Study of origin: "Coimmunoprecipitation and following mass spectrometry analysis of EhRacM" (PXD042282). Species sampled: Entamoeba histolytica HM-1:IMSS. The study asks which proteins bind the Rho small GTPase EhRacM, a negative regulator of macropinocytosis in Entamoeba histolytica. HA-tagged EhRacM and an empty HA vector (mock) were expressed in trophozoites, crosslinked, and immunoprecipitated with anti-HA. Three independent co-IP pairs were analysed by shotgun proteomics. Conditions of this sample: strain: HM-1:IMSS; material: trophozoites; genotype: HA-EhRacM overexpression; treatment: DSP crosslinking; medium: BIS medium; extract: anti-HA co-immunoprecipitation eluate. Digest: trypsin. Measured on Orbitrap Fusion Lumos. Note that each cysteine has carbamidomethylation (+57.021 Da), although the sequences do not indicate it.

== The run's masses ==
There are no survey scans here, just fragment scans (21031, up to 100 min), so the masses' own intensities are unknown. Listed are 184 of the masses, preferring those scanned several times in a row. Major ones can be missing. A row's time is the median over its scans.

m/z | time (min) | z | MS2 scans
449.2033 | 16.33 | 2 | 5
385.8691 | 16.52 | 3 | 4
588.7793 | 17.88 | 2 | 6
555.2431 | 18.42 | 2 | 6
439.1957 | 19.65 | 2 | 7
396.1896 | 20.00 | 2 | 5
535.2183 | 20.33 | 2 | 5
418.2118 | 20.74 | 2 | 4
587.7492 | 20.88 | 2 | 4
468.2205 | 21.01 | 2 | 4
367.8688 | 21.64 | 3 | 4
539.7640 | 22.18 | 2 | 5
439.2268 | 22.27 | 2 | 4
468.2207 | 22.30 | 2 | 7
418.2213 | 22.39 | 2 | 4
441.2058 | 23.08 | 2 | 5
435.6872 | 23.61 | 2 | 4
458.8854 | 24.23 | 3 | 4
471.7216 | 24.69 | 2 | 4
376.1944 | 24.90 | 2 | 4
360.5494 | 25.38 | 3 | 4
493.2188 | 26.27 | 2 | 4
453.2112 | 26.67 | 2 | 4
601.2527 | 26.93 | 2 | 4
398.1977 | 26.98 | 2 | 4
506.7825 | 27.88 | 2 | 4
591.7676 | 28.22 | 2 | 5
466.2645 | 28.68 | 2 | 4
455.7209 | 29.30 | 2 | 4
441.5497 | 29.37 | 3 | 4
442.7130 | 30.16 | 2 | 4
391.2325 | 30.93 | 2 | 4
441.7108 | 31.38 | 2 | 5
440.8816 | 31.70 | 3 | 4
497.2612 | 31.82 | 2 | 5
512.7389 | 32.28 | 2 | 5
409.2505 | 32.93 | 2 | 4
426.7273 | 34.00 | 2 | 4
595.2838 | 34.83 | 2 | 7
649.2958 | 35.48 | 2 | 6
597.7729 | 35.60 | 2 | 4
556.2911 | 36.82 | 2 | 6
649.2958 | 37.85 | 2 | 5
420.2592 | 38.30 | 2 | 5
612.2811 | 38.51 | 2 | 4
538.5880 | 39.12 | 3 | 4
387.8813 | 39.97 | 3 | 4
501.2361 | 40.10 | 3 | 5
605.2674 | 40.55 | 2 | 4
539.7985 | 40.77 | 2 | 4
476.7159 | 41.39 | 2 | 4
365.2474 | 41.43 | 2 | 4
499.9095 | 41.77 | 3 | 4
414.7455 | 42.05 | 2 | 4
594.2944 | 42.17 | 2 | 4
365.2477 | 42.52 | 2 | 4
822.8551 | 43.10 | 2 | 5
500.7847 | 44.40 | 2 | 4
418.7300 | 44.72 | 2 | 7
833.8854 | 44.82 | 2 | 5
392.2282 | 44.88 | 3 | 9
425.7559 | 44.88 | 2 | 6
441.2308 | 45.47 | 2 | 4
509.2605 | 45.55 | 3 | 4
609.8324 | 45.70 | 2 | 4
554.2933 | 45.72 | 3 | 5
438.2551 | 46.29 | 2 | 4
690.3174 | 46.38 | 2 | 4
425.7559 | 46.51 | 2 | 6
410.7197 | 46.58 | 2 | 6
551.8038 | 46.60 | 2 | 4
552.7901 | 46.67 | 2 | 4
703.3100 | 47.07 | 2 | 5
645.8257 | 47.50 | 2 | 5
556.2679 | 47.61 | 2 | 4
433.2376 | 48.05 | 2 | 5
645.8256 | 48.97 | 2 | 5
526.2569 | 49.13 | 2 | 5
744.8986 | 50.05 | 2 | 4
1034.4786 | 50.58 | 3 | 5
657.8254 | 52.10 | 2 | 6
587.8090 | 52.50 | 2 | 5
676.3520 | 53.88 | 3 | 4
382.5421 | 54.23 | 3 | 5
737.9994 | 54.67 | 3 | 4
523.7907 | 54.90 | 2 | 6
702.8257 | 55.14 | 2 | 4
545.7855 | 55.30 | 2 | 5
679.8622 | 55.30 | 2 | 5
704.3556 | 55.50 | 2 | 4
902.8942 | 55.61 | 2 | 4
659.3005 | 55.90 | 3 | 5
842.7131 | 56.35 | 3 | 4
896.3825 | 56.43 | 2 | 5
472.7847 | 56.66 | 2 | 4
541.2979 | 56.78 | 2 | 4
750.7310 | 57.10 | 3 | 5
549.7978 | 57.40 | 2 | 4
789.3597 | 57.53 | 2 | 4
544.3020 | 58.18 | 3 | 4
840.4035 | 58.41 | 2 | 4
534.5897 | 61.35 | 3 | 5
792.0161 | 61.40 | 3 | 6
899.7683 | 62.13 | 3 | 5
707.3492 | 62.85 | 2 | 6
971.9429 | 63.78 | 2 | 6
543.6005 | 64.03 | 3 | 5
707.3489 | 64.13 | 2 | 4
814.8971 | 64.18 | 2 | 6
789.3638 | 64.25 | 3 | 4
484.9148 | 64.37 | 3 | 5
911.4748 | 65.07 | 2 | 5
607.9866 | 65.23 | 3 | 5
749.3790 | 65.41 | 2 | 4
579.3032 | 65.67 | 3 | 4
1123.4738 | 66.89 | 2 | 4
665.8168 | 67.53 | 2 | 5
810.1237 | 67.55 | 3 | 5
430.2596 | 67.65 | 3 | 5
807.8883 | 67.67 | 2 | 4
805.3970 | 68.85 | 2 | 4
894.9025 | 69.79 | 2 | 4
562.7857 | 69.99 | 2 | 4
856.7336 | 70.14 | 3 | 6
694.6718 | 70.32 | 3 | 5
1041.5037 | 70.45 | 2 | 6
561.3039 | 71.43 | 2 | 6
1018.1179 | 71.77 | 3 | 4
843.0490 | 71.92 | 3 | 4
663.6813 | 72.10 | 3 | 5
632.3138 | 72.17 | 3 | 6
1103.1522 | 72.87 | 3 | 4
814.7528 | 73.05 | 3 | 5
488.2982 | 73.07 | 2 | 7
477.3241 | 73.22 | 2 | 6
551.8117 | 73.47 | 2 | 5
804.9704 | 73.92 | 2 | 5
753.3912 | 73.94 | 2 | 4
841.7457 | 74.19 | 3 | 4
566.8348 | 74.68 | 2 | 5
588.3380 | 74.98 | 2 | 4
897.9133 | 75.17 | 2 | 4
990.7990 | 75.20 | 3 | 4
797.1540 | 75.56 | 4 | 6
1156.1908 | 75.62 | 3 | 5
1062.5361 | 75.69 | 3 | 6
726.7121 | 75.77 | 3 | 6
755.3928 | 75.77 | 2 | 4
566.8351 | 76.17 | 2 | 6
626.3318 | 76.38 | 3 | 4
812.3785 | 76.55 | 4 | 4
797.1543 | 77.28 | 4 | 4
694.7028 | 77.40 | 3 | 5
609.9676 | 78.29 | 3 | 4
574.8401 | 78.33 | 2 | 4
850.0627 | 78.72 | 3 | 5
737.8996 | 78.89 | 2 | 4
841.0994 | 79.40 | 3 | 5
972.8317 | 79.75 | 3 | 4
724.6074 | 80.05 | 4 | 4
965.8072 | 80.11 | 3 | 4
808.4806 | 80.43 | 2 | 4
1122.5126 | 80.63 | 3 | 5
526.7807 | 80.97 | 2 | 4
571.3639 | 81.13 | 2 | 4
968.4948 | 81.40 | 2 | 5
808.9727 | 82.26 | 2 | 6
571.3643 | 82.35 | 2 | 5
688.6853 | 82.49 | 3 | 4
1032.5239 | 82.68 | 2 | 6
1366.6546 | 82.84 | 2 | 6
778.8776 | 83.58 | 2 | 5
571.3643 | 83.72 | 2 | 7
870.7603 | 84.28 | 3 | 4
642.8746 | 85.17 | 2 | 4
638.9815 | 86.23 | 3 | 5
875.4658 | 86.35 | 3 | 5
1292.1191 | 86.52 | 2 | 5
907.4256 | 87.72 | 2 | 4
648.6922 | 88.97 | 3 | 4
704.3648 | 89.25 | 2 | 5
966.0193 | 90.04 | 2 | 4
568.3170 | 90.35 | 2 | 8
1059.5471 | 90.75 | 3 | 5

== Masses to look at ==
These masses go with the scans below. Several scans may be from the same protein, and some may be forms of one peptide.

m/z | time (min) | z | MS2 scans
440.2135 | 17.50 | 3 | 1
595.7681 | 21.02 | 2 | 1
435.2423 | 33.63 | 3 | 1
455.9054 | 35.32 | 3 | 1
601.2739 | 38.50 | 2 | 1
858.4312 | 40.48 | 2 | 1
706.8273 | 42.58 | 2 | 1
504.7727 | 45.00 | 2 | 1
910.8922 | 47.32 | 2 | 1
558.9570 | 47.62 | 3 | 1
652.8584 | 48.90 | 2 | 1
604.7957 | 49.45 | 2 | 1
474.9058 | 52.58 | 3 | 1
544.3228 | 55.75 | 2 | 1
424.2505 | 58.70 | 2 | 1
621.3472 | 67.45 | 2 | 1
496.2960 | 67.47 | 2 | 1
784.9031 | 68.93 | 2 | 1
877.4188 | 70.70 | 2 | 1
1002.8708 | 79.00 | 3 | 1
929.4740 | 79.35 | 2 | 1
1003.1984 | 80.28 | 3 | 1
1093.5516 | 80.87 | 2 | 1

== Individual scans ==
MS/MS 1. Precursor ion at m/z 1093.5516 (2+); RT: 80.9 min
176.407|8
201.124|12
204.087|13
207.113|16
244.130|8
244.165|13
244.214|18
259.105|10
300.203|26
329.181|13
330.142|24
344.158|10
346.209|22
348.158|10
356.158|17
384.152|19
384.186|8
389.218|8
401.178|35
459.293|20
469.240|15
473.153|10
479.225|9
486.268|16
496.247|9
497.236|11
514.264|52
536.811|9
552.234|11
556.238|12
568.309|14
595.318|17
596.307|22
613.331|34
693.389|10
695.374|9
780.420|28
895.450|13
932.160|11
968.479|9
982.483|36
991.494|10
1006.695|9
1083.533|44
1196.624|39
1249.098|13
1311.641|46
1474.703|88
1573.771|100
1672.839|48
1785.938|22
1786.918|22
Match: GSNAALVVYDITSDSSFIQAK
Assignment confidence: 0.99
Peak annotations: y2-NH3 at 201.124, b3 at 259.105, y3-NH3 at 329.181, b4 at 330.142, int SNAA at 344.158, y3 at 346.209, b5-NH3 at 384.152, int FIQ at 389.218, b5 at 401.178, y4 at 459.293, a6 at 486.268, b6-H2O at 496.247, b6-NH3 at 497.236, b6 at 514.264, b7-H2O at 595.318, b7-NH3 at 596.307, b7 at 613.331, y6 at 693.389, b8-NH3 at 695.374, y7 at 780.420, y8 at 895.450, y9 at 982.483, y10 at 1083.533, y11 at 1196.624, y12 at 1311.641, y13 at 1474.703, y14 at 1573.771, y15 at 1672.839, y16 at 1785.938

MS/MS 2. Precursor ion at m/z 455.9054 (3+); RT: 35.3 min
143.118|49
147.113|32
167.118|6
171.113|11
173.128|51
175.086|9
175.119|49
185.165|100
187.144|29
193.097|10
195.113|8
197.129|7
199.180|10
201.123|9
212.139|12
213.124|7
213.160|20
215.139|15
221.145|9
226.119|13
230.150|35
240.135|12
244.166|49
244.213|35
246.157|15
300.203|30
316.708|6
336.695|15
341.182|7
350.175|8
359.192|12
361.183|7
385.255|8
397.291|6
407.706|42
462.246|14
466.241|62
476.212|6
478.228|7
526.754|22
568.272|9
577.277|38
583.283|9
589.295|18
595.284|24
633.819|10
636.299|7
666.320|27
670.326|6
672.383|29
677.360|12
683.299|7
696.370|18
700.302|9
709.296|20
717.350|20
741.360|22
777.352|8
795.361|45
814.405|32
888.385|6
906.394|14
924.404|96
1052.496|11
Match: VITKEEAEGYAR
Assignment confidence: 0.99
Peak annotations: y1 at 175.119, a2 at 185.165, int IT-CO at 187.144, int IT-H2O at 197.129, int TK-H2O at 212.139, b2 at 213.160, int IT at 215.139, int TK at 230.150, y2 at 246.157, int TKE-H2O at 341.182, int TKE at 359.192, y4 at 466.241, y9^2+ at 526.754, y10-H2O^2+ at 568.272, y10^2+ at 577.277, y5 at 595.284, y11^2+ at 633.819, y6 at 666.320, y7-H2O at 777.352, y7 at 795.361, y8-H2O at 906.394, y8 at 924.404, y9 at 1052.496

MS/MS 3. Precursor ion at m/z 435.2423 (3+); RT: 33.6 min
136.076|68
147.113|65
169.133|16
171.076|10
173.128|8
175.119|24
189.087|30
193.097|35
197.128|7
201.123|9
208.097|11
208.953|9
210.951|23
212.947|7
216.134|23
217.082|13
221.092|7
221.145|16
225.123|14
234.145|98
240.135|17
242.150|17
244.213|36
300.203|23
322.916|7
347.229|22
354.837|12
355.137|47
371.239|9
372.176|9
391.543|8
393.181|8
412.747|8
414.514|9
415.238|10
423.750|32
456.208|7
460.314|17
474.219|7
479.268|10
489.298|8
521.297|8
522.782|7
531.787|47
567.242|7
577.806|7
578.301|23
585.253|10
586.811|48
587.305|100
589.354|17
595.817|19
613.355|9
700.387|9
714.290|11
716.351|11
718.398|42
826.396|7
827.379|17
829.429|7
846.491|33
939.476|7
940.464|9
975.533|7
Match: IQSEKEELLSK
Assignment confidence: 0.99
Peak annotations: y1 at 147.113, int LS-CO at 173.128, int SE-CO at 189.087, int LS at 201.123, y2-H2O at 216.134, int SE at 217.082, b2-NH3 at 225.123, y2 at 234.145, b2 at 242.150, y3 at 347.229, int EEL at 372.176, y7-NH3^2+ at 415.238, y7^2+ at 423.750, y4 at 460.314, int SEKE at 474.219, y8-H2O^2+ at 479.268, y9-H2O^2+ at 522.782, y9^2+ at 531.787, y10-H2O^2+ at 586.811, y10-NH3^2+ at 587.305, y5 at 589.354, y10^2+ at 595.817, y6-H2O at 700.387, y6 at 718.398, b7-H2O at 826.396, b7-NH3 at 827.379, y7 at 846.491, b8-H2O at 939.476, b8-NH3 at 940.464, y8 at 975.533

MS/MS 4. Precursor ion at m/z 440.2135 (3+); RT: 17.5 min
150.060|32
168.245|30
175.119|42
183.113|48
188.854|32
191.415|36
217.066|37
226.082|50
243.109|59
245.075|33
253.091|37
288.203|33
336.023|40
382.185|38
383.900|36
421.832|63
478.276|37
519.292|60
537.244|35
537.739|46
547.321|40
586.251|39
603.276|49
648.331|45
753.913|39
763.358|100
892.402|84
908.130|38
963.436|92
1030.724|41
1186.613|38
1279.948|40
Match: LNQAEDETDRK
Assignment confidence: 0.99
Peak annotations: y6^2+ at 382.185, y4 at 519.292, y9-H2O^2+ at 537.244, y9-NH3^2+ at 537.739, y10^2+ at 603.276, y5 at 648.331, y6 at 763.358, y7 at 892.402, y8 at 963.436

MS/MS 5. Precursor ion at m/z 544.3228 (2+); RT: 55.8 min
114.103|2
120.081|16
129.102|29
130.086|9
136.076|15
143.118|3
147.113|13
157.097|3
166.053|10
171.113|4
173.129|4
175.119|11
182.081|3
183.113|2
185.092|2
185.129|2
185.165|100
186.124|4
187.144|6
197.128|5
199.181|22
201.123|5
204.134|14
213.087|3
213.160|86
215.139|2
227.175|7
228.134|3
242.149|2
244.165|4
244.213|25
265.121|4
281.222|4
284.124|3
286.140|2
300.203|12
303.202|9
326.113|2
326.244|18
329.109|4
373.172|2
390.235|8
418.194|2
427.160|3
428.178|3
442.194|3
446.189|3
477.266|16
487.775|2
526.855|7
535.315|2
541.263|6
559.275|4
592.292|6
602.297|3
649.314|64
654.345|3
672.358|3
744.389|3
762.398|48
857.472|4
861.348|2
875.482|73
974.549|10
Match: IVLLGDSSVGK
Assignment confidence: 0.95
Peak annotations: y1-H2O at 129.102, y1-NH3 at 130.086, int LG-CO at 143.118, y1 at 147.113, int VG at 157.097, int LG at 171.113, a2 at 185.165, y2-H2O at 186.124, int LL-CO at 199.181, y2 at 204.134, b2 at 213.160, int LL at 227.175, int LGD at 286.140, y3 at 303.202, b3 at 326.244, int LGDS at 373.172, y4 at 390.235, y5 at 477.266, y10^2+ at 487.775, parent-H2O^2+ at 535.315, y6 at 592.292, y7 at 649.314, y8-H2O at 744.389, y8 at 762.398, y9-H2O at 857.472, y9 at 875.482, y10 at 974.549

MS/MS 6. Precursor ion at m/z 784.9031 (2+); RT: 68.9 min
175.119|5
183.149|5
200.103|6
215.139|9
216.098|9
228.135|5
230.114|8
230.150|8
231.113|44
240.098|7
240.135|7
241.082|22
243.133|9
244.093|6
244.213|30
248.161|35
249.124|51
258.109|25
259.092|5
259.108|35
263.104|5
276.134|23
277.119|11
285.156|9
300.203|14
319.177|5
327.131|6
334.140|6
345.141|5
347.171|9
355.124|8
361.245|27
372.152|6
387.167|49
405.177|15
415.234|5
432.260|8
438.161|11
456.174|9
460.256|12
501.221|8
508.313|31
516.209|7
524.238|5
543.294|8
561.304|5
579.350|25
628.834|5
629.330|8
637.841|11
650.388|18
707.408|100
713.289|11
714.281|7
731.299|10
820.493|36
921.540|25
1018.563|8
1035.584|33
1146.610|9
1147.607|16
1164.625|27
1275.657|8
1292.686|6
Match: EFQENTIGAAFLTK
Assignment confidence: 0.99
Peak annotations: int GAA at 200.103, int TI at 215.139, int NT at 216.098, int QE-CO at 230.114, y2-H2O at 230.150, int QE-H2O at 240.098, int EN at 244.093, y2 at 248.161, a2 at 249.124, int QE at 258.109, b2-H2O at 259.108, int FQ at 276.134, b2 at 277.119, int ENT-H2O at 327.131, int ENT at 345.141, int GAAF at 347.171, y3 at 361.245, int QEN at 372.152, b3-H2O at 387.167, b3 at 405.177, y4 at 508.313, b4-H2O at 516.209, y5 at 579.350, y12-H2O^2+ at 637.841, y6 at 650.388, y7 at 707.408, b6-H2O at 731.299, y8 at 820.493, y9 at 921.540, y10-NH3 at 1018.563, y10 at 1035.584, y11-H2O at 1146.610, y11-NH3 at 1147.607, y11 at 1164.625, y12-NH3 at 1275.657, y12 at 1292.686

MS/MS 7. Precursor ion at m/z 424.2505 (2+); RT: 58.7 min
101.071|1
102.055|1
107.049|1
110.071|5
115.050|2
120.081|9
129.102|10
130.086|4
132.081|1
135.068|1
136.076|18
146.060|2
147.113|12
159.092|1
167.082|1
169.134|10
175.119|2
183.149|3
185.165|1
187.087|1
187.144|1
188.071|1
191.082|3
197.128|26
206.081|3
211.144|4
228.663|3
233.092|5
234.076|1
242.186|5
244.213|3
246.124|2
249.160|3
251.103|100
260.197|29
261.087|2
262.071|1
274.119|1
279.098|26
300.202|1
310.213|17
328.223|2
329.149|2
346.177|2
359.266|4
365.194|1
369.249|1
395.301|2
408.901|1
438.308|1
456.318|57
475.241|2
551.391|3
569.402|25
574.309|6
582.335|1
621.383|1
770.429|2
Match: DYIPVLK
Assignment confidence: 0.99
Peak annotations: y1-H2O at 129.102, y1-NH3 at 130.086, Imm-Y at 136.076, y1 at 147.113, int PV-CO at 169.134, int IP-CO at 183.149, int PV at 197.128, int IP at 211.144, y4^2+ at 228.663, y2-H2O at 242.186, a2 at 251.103, y2 at 260.197, b2-H2O at 261.087, b2 at 279.098, int IPV at 310.213, y3 at 359.266, y4-H2O at 438.308, y4 at 456.318, y5 at 569.402

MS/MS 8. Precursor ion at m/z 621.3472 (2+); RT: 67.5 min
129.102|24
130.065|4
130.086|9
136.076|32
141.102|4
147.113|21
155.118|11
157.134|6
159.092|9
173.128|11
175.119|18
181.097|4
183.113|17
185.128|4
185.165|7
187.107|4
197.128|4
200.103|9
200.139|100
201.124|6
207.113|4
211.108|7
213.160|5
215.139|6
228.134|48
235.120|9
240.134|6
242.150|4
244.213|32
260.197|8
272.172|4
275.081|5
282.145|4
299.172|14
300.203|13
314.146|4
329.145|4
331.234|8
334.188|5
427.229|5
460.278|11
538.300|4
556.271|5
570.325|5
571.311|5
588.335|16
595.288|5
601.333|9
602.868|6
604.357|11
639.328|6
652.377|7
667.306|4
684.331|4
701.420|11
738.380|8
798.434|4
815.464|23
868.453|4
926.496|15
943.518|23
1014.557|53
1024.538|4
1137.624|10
Match: NLAQNIQEALK
Assignment confidence: 0.99
Peak annotations: y1-H2O at 129.102, y1-NH3 at 130.086, y1 at 147.113, int LA-CO at 157.134, int LA at 185.128, int AQ at 200.103, a2 at 200.139, b2-NH3 at 211.108, b2 at 228.134, int IQ at 242.150, y2 at 260.197, b3-NH3 at 282.145, b3 at 299.172, int AQN at 314.146, int QEA at 329.145, y3 at 331.234, b4 at 427.229, y4 at 460.278, y5-H2O at 570.325, y5-NH3 at 571.311, y5 at 588.335, y6 at 701.420, y7-NH3 at 798.434, y7 at 815.464, y8-NH3 at 926.496, y8 at 943.518, y9 at 1014.557

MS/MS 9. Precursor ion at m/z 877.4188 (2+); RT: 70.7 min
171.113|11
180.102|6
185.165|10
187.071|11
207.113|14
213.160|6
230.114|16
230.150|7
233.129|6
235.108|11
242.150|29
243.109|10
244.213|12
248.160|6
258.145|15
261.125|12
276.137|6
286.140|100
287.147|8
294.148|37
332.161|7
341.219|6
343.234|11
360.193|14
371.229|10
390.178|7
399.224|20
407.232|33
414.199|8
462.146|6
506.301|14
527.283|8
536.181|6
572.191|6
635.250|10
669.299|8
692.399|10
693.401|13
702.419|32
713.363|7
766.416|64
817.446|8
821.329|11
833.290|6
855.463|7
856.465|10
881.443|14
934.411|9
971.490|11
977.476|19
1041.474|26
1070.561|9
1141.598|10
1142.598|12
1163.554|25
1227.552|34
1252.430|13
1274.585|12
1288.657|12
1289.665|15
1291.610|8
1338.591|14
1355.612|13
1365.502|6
Match: ADVIQWCDPYVIM(ox)K
Assignment confidence: 0.99
Peak annotations: int VI-CO at 185.165, b2 at 187.071, int VI at 213.160, y2-CH4SO at 230.150, int PY-CO at 233.129, int IQ at 242.150, a3 at 258.145, int PY at 261.125, y2-H2O at 276.137, b3 at 286.140, y2 at 294.148, int VIQ at 341.219, y3-CH4SO at 343.234, int PYV at 360.193, a4 at 371.229, b4 at 399.224, y3 at 407.232, int WCD at 462.146, y4 at 506.301, b5 at 527.283, int CDPY at 536.181, y10-H2O^2+ at 669.299, y6-CH4SO at 702.419, b6 at 713.363, y6 at 766.416, y7-CH4SO at 817.446, y7 at 881.443, y8-CH4SO at 977.476, y8 at 1041.474, y9-CH4SO at 1163.554, y9 at 1227.552, y10-CH4SO at 1291.610, y10-NH3 at 1338.591, y10 at 1355.612

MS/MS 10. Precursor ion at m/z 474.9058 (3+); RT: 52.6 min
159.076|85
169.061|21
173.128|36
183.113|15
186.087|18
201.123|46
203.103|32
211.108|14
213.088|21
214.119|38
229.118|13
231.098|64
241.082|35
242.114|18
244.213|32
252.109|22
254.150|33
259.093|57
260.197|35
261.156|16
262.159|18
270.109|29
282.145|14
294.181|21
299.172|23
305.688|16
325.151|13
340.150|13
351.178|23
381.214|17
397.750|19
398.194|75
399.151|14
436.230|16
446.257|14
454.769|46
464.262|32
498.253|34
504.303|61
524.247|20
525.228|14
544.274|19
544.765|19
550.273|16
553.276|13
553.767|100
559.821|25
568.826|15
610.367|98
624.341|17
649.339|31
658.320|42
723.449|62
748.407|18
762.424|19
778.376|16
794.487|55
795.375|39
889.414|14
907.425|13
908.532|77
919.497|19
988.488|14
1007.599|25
Match: EGLQSLHNYSFK
Assignment confidence: 0.99
Peak annotations: a2 at 159.076, b2-H2O at 169.061, b3-H2O at 282.145, y2 at 294.181, int GLQ at 299.172, y3 at 381.214, y6^2+ at 398.194, y8^2+ at 498.253, y4 at 544.274, y9-H2O^2+ at 553.276, y9-NH3^2+ at 553.767, y5 at 658.320, y6 at 795.375
Likely co-fragmented peptide: GTEEVNALHNVLK/3 at m/z 475.26, with y2 at 260.197, y5 at 610.367, y6 at 723.449, y7 at 794.487, y8 at 908.532, y9 at 1007.599

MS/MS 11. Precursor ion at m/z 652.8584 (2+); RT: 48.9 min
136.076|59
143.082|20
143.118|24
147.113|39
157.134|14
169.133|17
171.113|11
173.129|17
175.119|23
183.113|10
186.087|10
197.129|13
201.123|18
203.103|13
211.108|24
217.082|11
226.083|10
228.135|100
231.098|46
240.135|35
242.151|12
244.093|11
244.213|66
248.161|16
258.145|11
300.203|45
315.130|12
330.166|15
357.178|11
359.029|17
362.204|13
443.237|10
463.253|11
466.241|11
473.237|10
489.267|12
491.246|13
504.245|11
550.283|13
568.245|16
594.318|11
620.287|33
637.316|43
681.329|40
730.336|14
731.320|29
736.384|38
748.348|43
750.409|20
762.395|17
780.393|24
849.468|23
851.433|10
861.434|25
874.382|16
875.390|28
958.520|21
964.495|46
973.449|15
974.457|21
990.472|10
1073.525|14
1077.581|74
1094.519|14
Match: VQIDIVSSSTQK
Assignment confidence: 0.99
Peak annotations: y1 at 147.113, b2-NH3 at 211.108, b2 at 228.135, y2-NH3 at 258.145, int QID at 357.178, y4 at 463.253, y5 at 550.283, y11-H2O^2+ at 594.318, y6-NH3 at 620.287, y6 at 637.316, y7 at 736.384, y8 at 849.468, y9 at 964.495, y10 at 1077.581

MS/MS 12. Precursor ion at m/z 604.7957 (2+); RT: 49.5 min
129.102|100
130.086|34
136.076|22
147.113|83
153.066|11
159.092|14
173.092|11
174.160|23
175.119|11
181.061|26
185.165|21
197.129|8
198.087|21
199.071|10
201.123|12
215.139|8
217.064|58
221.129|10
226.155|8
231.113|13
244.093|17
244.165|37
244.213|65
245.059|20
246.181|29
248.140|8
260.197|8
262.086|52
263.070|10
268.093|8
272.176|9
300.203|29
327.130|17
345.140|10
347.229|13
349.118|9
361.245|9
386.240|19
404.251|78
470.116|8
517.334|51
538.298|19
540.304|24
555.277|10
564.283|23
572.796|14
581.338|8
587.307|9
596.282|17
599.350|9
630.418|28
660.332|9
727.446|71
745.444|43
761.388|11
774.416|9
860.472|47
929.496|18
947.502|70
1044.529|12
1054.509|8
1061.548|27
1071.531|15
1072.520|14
Match: M(ox)NSDDLLGTVK
Assignment confidence: 0.99
Peak annotations: y1-H2O at 129.102, y1-NH3 at 130.086, y1 at 147.113, b2-CH4SO at 198.087, int TV at 201.123, b2-NH3 at 245.059, y2 at 246.181, b2 at 262.086, y3 at 347.229, b3 at 349.118, y4-H2O at 386.240, y4 at 404.251, y5 at 517.334, parent-CH4SO^2+ at 572.796, parent-NH3^2+ at 596.282, y6 at 630.418, y7 at 745.444, y8 at 860.472, y9-H2O at 929.496, y9 at 947.502, y10-NH3 at 1044.529, y10 at 1061.548

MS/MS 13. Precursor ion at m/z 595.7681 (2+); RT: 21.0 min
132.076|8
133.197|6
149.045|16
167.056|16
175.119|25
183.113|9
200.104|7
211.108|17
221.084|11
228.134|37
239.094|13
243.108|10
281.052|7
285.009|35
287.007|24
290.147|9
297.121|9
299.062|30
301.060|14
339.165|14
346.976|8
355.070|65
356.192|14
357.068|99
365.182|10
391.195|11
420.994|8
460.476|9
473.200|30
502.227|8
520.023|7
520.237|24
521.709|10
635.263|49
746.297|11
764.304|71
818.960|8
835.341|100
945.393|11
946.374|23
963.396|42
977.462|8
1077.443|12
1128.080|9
Relative to scan 4, this peptide measures about 128.10 Da lighter. Shifted by that mass: scan 4's y4 to 391.195 (y3 here), y5 to 520.237 (y4 here), y6 to 635.263 (y5 here), y7 to 764.304 (y6 here), y8 to 835.341 (y7 here).
Match: LNQAEDETDR
Assignment confidence: 0.99
Peak annotations: y1 at 175.119, int QA at 200.104, b2-NH3 at 211.108, b2 at 228.134, int NQ at 243.108, y2 at 290.147, b3-NH3 at 339.165, b3 at 356.192, y3 at 391.195, y8-H2O^2+ at 473.200, y4-H2O at 502.227, y4 at 520.237, y5 at 635.263, y6-H2O at 746.297, y6 at 764.304, y7 at 835.341, y8-H2O at 945.393, y8-NH3 at 946.374, y8 at 963.396, y9 at 1077.443

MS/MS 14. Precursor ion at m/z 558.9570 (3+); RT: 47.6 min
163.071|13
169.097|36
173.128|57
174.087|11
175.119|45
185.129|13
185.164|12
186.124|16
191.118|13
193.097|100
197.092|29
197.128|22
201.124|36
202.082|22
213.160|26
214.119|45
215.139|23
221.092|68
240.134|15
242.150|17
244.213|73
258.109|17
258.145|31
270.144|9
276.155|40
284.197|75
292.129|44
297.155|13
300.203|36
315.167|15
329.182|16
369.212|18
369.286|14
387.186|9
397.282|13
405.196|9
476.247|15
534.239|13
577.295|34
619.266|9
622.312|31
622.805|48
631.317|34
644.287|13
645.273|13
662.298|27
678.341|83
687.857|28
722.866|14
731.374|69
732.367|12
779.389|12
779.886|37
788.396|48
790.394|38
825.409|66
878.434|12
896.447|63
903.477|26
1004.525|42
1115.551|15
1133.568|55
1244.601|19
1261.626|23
Match: VNSLQETLKQEEEK
Assignment confidence: 0.99
Peak annotations: int SL-CO at 173.128, int NS-CO at 174.087, a2 at 186.124, b2-NH3 at 197.092, int TL-H2O at 197.128, int SL at 201.124, int NS at 202.082, b2 at 214.119, int TL at 215.139, int LQ at 242.150, int QE at 258.109, y2-H2O at 258.145, y2 at 276.155, int NSL-H2O at 297.155, int NSL at 315.167, int SLQ at 329.182, y3-H2O at 387.186, y3 at 405.196, y4 at 534.239, y10-H2O^2+ at 622.312, y10-NH3^2+ at 622.805, y10^2+ at 631.317, y5-H2O at 644.287, y5-NH3 at 645.273, y5 at 662.298, y11^2+ at 687.857, y12-NH3^2+ at 722.866, y12^2+ at 731.374, y13-H2O^2+ at 779.389, y13-NH3^2+ at 779.886, y13^2+ at 788.396, y6 at 790.394, y7 at 903.477, y8 at 1004.525, y9-H2O at 1115.551, y9 at 1133.568, y10-NH3 at 1244.601, y10 at 1261.626
Likely co-fragmented peptide: GYAFTTTAER/2 at m/z 558.77, with y1 at 175.119, b2 at 221.092, b3 at 292.129, y4 at 476.247, y5 at 577.295, y6 at 678.341, y7 at 825.409, y8 at 896.447

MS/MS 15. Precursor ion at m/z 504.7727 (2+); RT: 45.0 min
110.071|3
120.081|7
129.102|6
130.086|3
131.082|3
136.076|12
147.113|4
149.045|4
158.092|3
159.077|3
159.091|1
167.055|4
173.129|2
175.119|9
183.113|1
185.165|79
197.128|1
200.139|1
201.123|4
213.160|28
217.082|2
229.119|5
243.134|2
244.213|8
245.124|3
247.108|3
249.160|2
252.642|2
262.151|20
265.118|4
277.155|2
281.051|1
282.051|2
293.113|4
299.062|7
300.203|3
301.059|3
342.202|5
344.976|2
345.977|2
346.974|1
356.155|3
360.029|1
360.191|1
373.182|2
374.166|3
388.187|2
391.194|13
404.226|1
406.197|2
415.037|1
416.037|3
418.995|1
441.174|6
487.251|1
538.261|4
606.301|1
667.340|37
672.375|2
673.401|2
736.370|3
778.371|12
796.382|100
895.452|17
Match: LVEYIESR
Assignment confidence: 0.99
Peak annotations: Imm-Y at 136.076, y1-NH3 at 158.092, y1 at 175.119, a2 at 185.165, int VE-CO at 201.123, b2 at 213.160, int ES at 217.082, int VE at 229.119, int IE at 243.134, y2-NH3 at 245.124, int YI-CO at 249.160, y4^2+ at 252.642, y2 at 262.151, int EY-CO at 265.118, int YI at 277.155, int EY at 293.113, b3 at 342.202, y3-H2O at 373.182, y3-NH3 at 374.166, int EYI-H2O at 388.187, y3 at 391.194, int EYI at 406.197, b4-H2O at 487.251, y5 at 667.340, y6-H2O at 778.371, y6 at 796.382, y7 at 895.452

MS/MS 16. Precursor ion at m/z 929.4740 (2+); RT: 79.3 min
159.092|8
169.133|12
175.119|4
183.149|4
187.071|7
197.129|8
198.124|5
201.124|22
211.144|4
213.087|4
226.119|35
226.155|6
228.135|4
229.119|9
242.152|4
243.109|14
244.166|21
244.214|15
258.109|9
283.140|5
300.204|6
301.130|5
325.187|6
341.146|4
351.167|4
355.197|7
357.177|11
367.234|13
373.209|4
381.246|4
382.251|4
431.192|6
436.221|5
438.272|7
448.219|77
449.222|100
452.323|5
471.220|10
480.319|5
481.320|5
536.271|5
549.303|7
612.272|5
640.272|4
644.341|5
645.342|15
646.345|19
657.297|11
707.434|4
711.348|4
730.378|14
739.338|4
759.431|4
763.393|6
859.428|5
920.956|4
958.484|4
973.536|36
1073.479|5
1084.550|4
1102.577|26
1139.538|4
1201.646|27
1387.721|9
Match: DIQNWVEPINLYEPK
Assignment confidence: 0.99
Peak annotations: Imm-W at 159.092, a2 at 201.124, y2-H2O at 226.155, b2 at 229.119, y2 at 244.166, int PIN at 325.187, y3-H2O at 355.197, b3 at 357.177, y3 at 373.209, int PINL at 438.272, b4 at 471.220, y4 at 536.271, b5-NH3 at 640.272, b5 at 657.297, int PINLYE at 730.378, b6-NH3 at 739.338, y6 at 763.393, parent-NH3^2+ at 920.956, y8 at 973.536, y9 at 1102.577, y10 at 1201.646, y11 at 1387.721

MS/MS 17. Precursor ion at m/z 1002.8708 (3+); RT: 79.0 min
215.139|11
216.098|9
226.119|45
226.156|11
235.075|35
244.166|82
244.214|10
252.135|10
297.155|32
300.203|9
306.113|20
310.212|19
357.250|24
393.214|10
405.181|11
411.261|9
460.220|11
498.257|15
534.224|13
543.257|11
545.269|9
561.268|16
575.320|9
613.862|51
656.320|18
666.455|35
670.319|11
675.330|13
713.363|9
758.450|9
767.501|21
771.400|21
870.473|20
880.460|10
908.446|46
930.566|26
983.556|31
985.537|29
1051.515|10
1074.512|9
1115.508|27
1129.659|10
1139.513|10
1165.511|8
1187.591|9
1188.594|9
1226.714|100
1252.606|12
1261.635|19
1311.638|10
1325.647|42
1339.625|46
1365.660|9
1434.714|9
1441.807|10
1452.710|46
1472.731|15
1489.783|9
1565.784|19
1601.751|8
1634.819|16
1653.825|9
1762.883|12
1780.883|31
Match: SIDDLNLHPNGYILSQPQAYTPLVIPK
Assignment confidence: 0.90
Peak annotations: int SQ at 216.098, int QP at 226.119, y2-H2O at 226.156, y2 at 244.166, int PQA at 297.155, int PLV at 310.212, y3 at 357.250, int TPLV at 411.261, int PQAY at 460.220, int PNGYI at 545.269, int PQAYT at 561.268, y11^2+ at 613.862, y6 at 666.455, b12^2+ at 670.319, y7 at 767.501, b8 at 908.446, y8 at 930.566, y10 at 1129.659, y11 at 1226.714, a12 at 1311.638, b12 at 1339.625, b13-H2O at 1434.714, y13 at 1441.807, b13 at 1452.710, b14 at 1565.784, b15-H2O at 1634.819, b16-H2O at 1762.883, b16 at 1780.883

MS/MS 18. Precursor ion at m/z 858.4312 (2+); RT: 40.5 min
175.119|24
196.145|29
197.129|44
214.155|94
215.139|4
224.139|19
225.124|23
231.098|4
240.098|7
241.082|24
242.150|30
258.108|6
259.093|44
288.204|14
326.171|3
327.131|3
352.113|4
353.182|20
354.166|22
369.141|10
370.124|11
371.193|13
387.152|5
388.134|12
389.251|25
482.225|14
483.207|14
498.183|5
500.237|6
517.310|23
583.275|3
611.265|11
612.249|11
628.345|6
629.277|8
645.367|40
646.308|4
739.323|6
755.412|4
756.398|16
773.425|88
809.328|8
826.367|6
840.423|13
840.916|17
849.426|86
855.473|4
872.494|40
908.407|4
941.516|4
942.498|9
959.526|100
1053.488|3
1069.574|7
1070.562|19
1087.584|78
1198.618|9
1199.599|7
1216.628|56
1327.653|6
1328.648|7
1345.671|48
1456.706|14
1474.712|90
Match: QIEEEQSVQQQTLR
Assignment confidence: 0.99
Peak annotations: y1 at 175.119, int TL-H2O at 197.129, a2 at 214.155, int TL at 215.139, b2-H2O at 224.139, b2-NH3 at 225.124, int EE-CO at 231.098, int EQ-H2O at 240.098, int EE-H2O at 241.082, b2 at 242.150, int EQ at 258.108, int EE at 259.093, y2 at 288.204, b3-H2O at 353.182, b3-NH3 at 354.166, int EEQ-H2O at 369.141, int EEE-H2O at 370.124, b3 at 371.193, int EEQ at 387.152, int EEE at 388.134, y3 at 389.251, b4-H2O at 482.225, b4-NH3 at 483.207, b4 at 500.237, y4 at 517.310, b5-H2O at 611.265, b5-NH3 at 612.249, y5-NH3 at 628.345, b5 at 629.277, y5 at 645.367, b6-H2O at 739.323, y6-H2O at 755.412, y6-NH3 at 756.398, y6 at 773.425, parent-H2O^2+ at 849.426, y7-NH3 at 855.473, y7 at 872.494, y8-H2O at 941.516, y8-NH3 at 942.498, y8 at 959.526, b9-H2O at 1053.488, y9-H2O at 1069.574, y9-NH3 at 1070.562, y9 at 1087.584, y10-H2O at 1198.618, y10-NH3 at 1199.599, y10 at 1216.628, y11-H2O at 1327.653, y11-NH3 at 1328.648, y11 at 1345.671, y12-H2O at 1456.706, y12 at 1474.712

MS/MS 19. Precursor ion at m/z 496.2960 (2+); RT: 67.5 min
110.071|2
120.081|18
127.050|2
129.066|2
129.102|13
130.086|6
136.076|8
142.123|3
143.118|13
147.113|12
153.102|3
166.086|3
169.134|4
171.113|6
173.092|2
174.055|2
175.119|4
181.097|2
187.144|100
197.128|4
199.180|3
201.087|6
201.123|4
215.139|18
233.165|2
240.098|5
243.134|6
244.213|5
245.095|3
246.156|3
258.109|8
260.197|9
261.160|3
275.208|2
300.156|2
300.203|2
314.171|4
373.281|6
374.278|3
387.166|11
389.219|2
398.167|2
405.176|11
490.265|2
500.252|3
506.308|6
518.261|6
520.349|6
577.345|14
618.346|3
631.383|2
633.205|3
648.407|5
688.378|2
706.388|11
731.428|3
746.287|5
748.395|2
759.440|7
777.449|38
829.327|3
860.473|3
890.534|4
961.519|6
Match: TIEQFLLK
Assignment confidence: 0.99
Peak annotations: Imm-F at 120.081, y1-H2O at 129.102, y1-NH3 at 130.086, y1 at 147.113, a2 at 187.144, b2-H2O at 197.128, b2 at 215.139, int FL-CO at 233.165, int EQ-H2O at 240.098, int IE at 243.134, int EQ at 258.109, y2 at 260.197, int FL at 261.160, y3 at 373.281, int EQF-H2O at 387.166, int QFL at 389.219, int EQF at 405.176, int IEQF at 518.261, y4 at 520.349, y5-NH3 at 631.383, y5 at 648.407, y6-H2O at 759.440, y6 at 777.449, y7 at 890.534
Likely co-fragmented peptide: VAELLTELEDVKK/3 at m/z 496.28, with b2 at 171.113, y2 at 275.208, b3 at 300.156, y3 at 374.278, y5 at 618.346, y6 at 731.428, y7 at 860.473, y8 at 961.519

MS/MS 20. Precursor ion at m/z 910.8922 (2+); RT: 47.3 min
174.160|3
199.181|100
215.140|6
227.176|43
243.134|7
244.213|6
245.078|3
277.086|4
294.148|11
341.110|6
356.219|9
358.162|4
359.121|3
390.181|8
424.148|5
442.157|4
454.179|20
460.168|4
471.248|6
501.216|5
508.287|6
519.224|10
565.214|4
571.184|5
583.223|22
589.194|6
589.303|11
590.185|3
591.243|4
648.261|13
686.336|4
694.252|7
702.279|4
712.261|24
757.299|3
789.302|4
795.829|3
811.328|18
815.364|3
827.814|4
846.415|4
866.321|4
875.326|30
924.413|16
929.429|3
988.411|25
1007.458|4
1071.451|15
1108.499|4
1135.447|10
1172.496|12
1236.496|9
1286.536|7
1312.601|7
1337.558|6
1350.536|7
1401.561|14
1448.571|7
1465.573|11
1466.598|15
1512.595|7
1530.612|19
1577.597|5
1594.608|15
Match: IIEDNTM(ox)LYEECM(ox)K
Assignment confidence: 0.99
Peak annotations: a2 at 199.181, int IE-CO at 215.140, b2 at 227.176, int IE at 243.134, int ED at 245.078, y2 at 294.148, int EDN-H2O at 341.110, b3 at 356.219, int IED at 358.162, int EDN at 359.121, y3-CH4SO at 390.181, y3 at 454.179, int EDNT at 460.168, b4 at 471.248, y4-CH4SO at 519.224, y4-H2O at 565.214, y4 at 583.223, y5-CH4SO at 648.261, b6 at 686.336, y5-H2O at 694.252, y5 at 712.261, y6-CH4SO at 811.328, b7-H2O at 815.364, y6 at 875.326, y7-CH4SO at 924.413, b8-NH3 at 929.429, y7 at 988.411, y8-CH4SO at 1071.451, y8 at 1135.447, y9-CH4SO at 1172.496, y9 at 1236.496, y10-CH4SO at 1286.536, y10 at 1350.536, y11-CH4SO at 1401.561, y11 at 1465.573, y12-CH4SO at 1530.612, y12 at 1594.608

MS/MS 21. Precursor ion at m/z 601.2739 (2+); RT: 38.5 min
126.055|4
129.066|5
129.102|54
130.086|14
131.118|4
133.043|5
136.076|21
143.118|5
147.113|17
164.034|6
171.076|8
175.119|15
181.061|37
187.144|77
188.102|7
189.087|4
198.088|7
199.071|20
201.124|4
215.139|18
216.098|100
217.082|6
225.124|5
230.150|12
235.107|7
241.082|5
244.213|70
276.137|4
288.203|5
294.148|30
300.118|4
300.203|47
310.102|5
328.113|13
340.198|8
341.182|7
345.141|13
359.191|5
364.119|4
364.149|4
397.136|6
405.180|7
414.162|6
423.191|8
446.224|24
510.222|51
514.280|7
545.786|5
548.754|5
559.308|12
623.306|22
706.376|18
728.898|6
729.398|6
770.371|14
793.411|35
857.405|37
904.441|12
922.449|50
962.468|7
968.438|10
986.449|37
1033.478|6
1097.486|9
Match: SQESFISEM(ox)K
Assignment confidence: 0.99
Peak annotations: y1-H2O at 129.102, y1-NH3 at 130.086, y1 at 147.113, a2 at 188.102, b2-H2O at 198.088, b2-NH3 at 199.071, b2 at 216.098, y2-CH4SO at 230.150, y2-H2O at 276.137, y2 at 294.148, b3-NH3 at 328.113, b3 at 345.141, y3-CH4SO at 359.191, int SEM(ox) at 364.119, int ESF at 364.149, y3-H2O at 405.180, b4-H2O at 414.162, y3 at 423.191, y4-CH4SO at 446.224, y4 at 510.222, y9-H2O^2+ at 548.754, y5-CH4SO at 559.308, y5 at 623.306, y6-CH4SO at 706.376, y6 at 770.371, y7-CH4SO at 793.411, y7 at 857.405, y8-CH4SO at 922.449, y8-H2O at 968.438, y8 at 986.449, y9-NH3 at 1097.486

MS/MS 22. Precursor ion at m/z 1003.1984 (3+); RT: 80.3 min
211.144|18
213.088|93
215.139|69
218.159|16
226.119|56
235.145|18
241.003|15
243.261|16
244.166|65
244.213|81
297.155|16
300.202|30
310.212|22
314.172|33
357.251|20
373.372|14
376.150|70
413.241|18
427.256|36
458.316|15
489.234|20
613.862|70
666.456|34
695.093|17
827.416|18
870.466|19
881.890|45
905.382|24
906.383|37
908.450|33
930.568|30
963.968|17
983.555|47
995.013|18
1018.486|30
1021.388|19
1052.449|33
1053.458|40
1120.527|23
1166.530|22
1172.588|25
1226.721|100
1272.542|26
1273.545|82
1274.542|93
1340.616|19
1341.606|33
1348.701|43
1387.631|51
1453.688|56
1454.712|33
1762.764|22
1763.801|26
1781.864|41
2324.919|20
Relative to scan 17, this peptide measures about 0.98 Da heavier. Recurring here: that scan's b8, y2, y3, y6, y8, y11 and y11^2+. Shifted by that mass: that scan's b12 to 1340.616, b13 to 1453.688, b16 to 1781.864.
Match: SIDDLNLHPN(deam)GYILSQPQAYTPLVIPK
Assignment confidence: 0.85
Peak annotations: y2 at 244.166, int PQA at 297.155, int PLV at 310.212, y3 at 357.251, y11^2+ at 613.862, y6 at 666.456, b15^2+ at 827.416, b8 at 908.450, y8 at 930.568, b10 at 1120.527, y11 at 1226.721, b12 at 1340.616, b13 at 1453.688, b16 at 1781.864

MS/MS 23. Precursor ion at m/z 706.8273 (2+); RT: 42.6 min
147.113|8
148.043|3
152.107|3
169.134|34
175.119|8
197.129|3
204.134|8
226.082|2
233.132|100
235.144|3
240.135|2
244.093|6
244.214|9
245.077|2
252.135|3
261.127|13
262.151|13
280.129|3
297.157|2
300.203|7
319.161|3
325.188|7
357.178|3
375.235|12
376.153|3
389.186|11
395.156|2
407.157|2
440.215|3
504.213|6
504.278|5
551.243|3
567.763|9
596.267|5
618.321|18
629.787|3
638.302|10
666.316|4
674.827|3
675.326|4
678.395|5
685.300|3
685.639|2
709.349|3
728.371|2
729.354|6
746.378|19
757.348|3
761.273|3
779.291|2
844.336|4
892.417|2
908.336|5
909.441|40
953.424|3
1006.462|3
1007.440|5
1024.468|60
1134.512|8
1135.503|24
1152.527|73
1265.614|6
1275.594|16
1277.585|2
Match: M(ox)IQDYQNEISR
Assignment confidence: 0.99
Peak annotations: y1 at 175.119, b2-CH4SO at 197.129, a2 at 233.132, int QD at 244.093, b2 at 261.127, y2 at 262.151, b3-CH4SO at 325.188, int IQD at 357.178, y3 at 375.235, b3 at 389.186, int QDY at 407.157, b4-CH4SO at 440.215, b4 at 504.213, y4 at 504.278, y9-H2O^2+ at 567.763, y5 at 618.321, parent-CH4SO^2+ at 674.827, parent-CH4SO^2+ iso1 at 675.326, y6-H2O at 728.371, y6-NH3 at 729.354, y6 at 746.378, y7-NH3 at 892.417, y7 at 909.441, y8-H2O at 1006.462, y8-NH3 at 1007.440, y8 at 1024.468, y9-H2O at 1134.512, y9-NH3 at 1135.503, y9 at 1152.527, y10 at 1265.614

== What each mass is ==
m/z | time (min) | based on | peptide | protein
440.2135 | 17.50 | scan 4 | LNQAEDETDRK | Cortexillin, putative (C4M741)
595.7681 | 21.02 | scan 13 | LNQAEDETDR | Cortexillin, putative (C4M741)
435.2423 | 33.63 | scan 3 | IQSEKEELLSK | Cortexillin, putative (C4M741)
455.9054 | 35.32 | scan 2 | VITKEEAEGYAR | Rab family GTPase (A0A8U0WPF5)
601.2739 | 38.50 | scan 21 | SQESFISEM(ox)K | Cortexillin, putative (C4M741)
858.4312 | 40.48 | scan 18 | QIEEEQSVQQQTLR | Cortexillin, putative (C4M741)
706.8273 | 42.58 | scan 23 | M(ox)IQDYQNEISR | Cortexillin, putative (C4M741)
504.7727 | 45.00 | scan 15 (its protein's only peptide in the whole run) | LVEYIESR | Uncharacterized protein (C4LWF4) (rests on one peptide)
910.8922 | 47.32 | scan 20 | IIEDNTM(ox)LYEECM(ox)K | Cortexillin, putative (C4M741)
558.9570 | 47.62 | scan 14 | VNSLQETLKQEEEK | C2 domain containing protein (C4MA60)
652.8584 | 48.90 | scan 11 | VQIDIVSSSTQK | Cortexillin, putative (C4M741)
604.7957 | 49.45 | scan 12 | M(ox)NSDDLLGTVK | C2 domain containing protein (C4MA60)
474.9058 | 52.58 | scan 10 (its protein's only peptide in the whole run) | EGLQSLHNYSFK | CDP-alcohol phosphatidyltransferase family protein (C4LTY8) (rests on one peptide)
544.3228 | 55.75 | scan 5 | IVLLGDSSVGK | Rab family GTPase (A0A8U0WPF5)
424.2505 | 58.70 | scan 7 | DYIPVLK | C2 domain containing protein (C4MA60)
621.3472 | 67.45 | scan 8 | NLAQNIQEALK | Inositol polyphosphate 5-phosphatase, putative (C4LX62)
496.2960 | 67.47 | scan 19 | TIEQFLLK | Inositol polyphosphate 5-phosphatase, putative (C4LX62)
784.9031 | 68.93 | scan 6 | EFQENTIGAAFLTK | Rab family GTPase (A0A8U0WPF5)
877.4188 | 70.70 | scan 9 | ADVIQWCDPYVIM(ox)K | C2 domain containing protein (C4MA60)
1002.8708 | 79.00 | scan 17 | SIDDLNLHPNGYILSQPQAYTPLVIPK | Inositol polyphosphate 5-phosphatase, putative (C4LX62)
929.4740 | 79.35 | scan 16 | DIQNWVEPINLYEPK | Rab family GTPase (A0A8U0WPK2)
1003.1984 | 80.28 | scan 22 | SIDDLNLHPN(deam)GYILSQPQAYTPLVIPK | Inositol polyphosphate 5-phosphatase, putative (C4LX62)
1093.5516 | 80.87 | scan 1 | GSNAALVVYDITSDSSFIQAK | Rab family GTPase (A0A8U0WPF5)

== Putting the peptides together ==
- Scans 1, 2, 5 and 6: 4 peptides of Rab family GTPase (EHI_026420, A0A8U0WPF5). These scans cover residues 11-21, 35-48, 80-100 and 129-140 of its 195 residues.
- Scans 3, 4, 11, 13, 18, 20, 21 and 23: 8 peptides of Cortexillin, putative (EHI_191900, C4M741). These scans cover residues 586-599, 607-618, 621-631, 645-654, 660-670, 693-703 and 721-734 of its 753 residues.
- Scans 7, 9, 12 and 14: 4 peptides of C2 domain containing protein (EHI_069950, C4MA60). These scans cover residues 14-27, 73-83, 134-147 and 154-160 of its 322 residues.
- Scans 8, 17, 19 and 22: 3 peptides of Inositol polyphosphate 5-phosphatase, putative (EHI_159880, C4LX62). These scans cover residues 95-105, 486-512 and 665-672 of its 676 residues.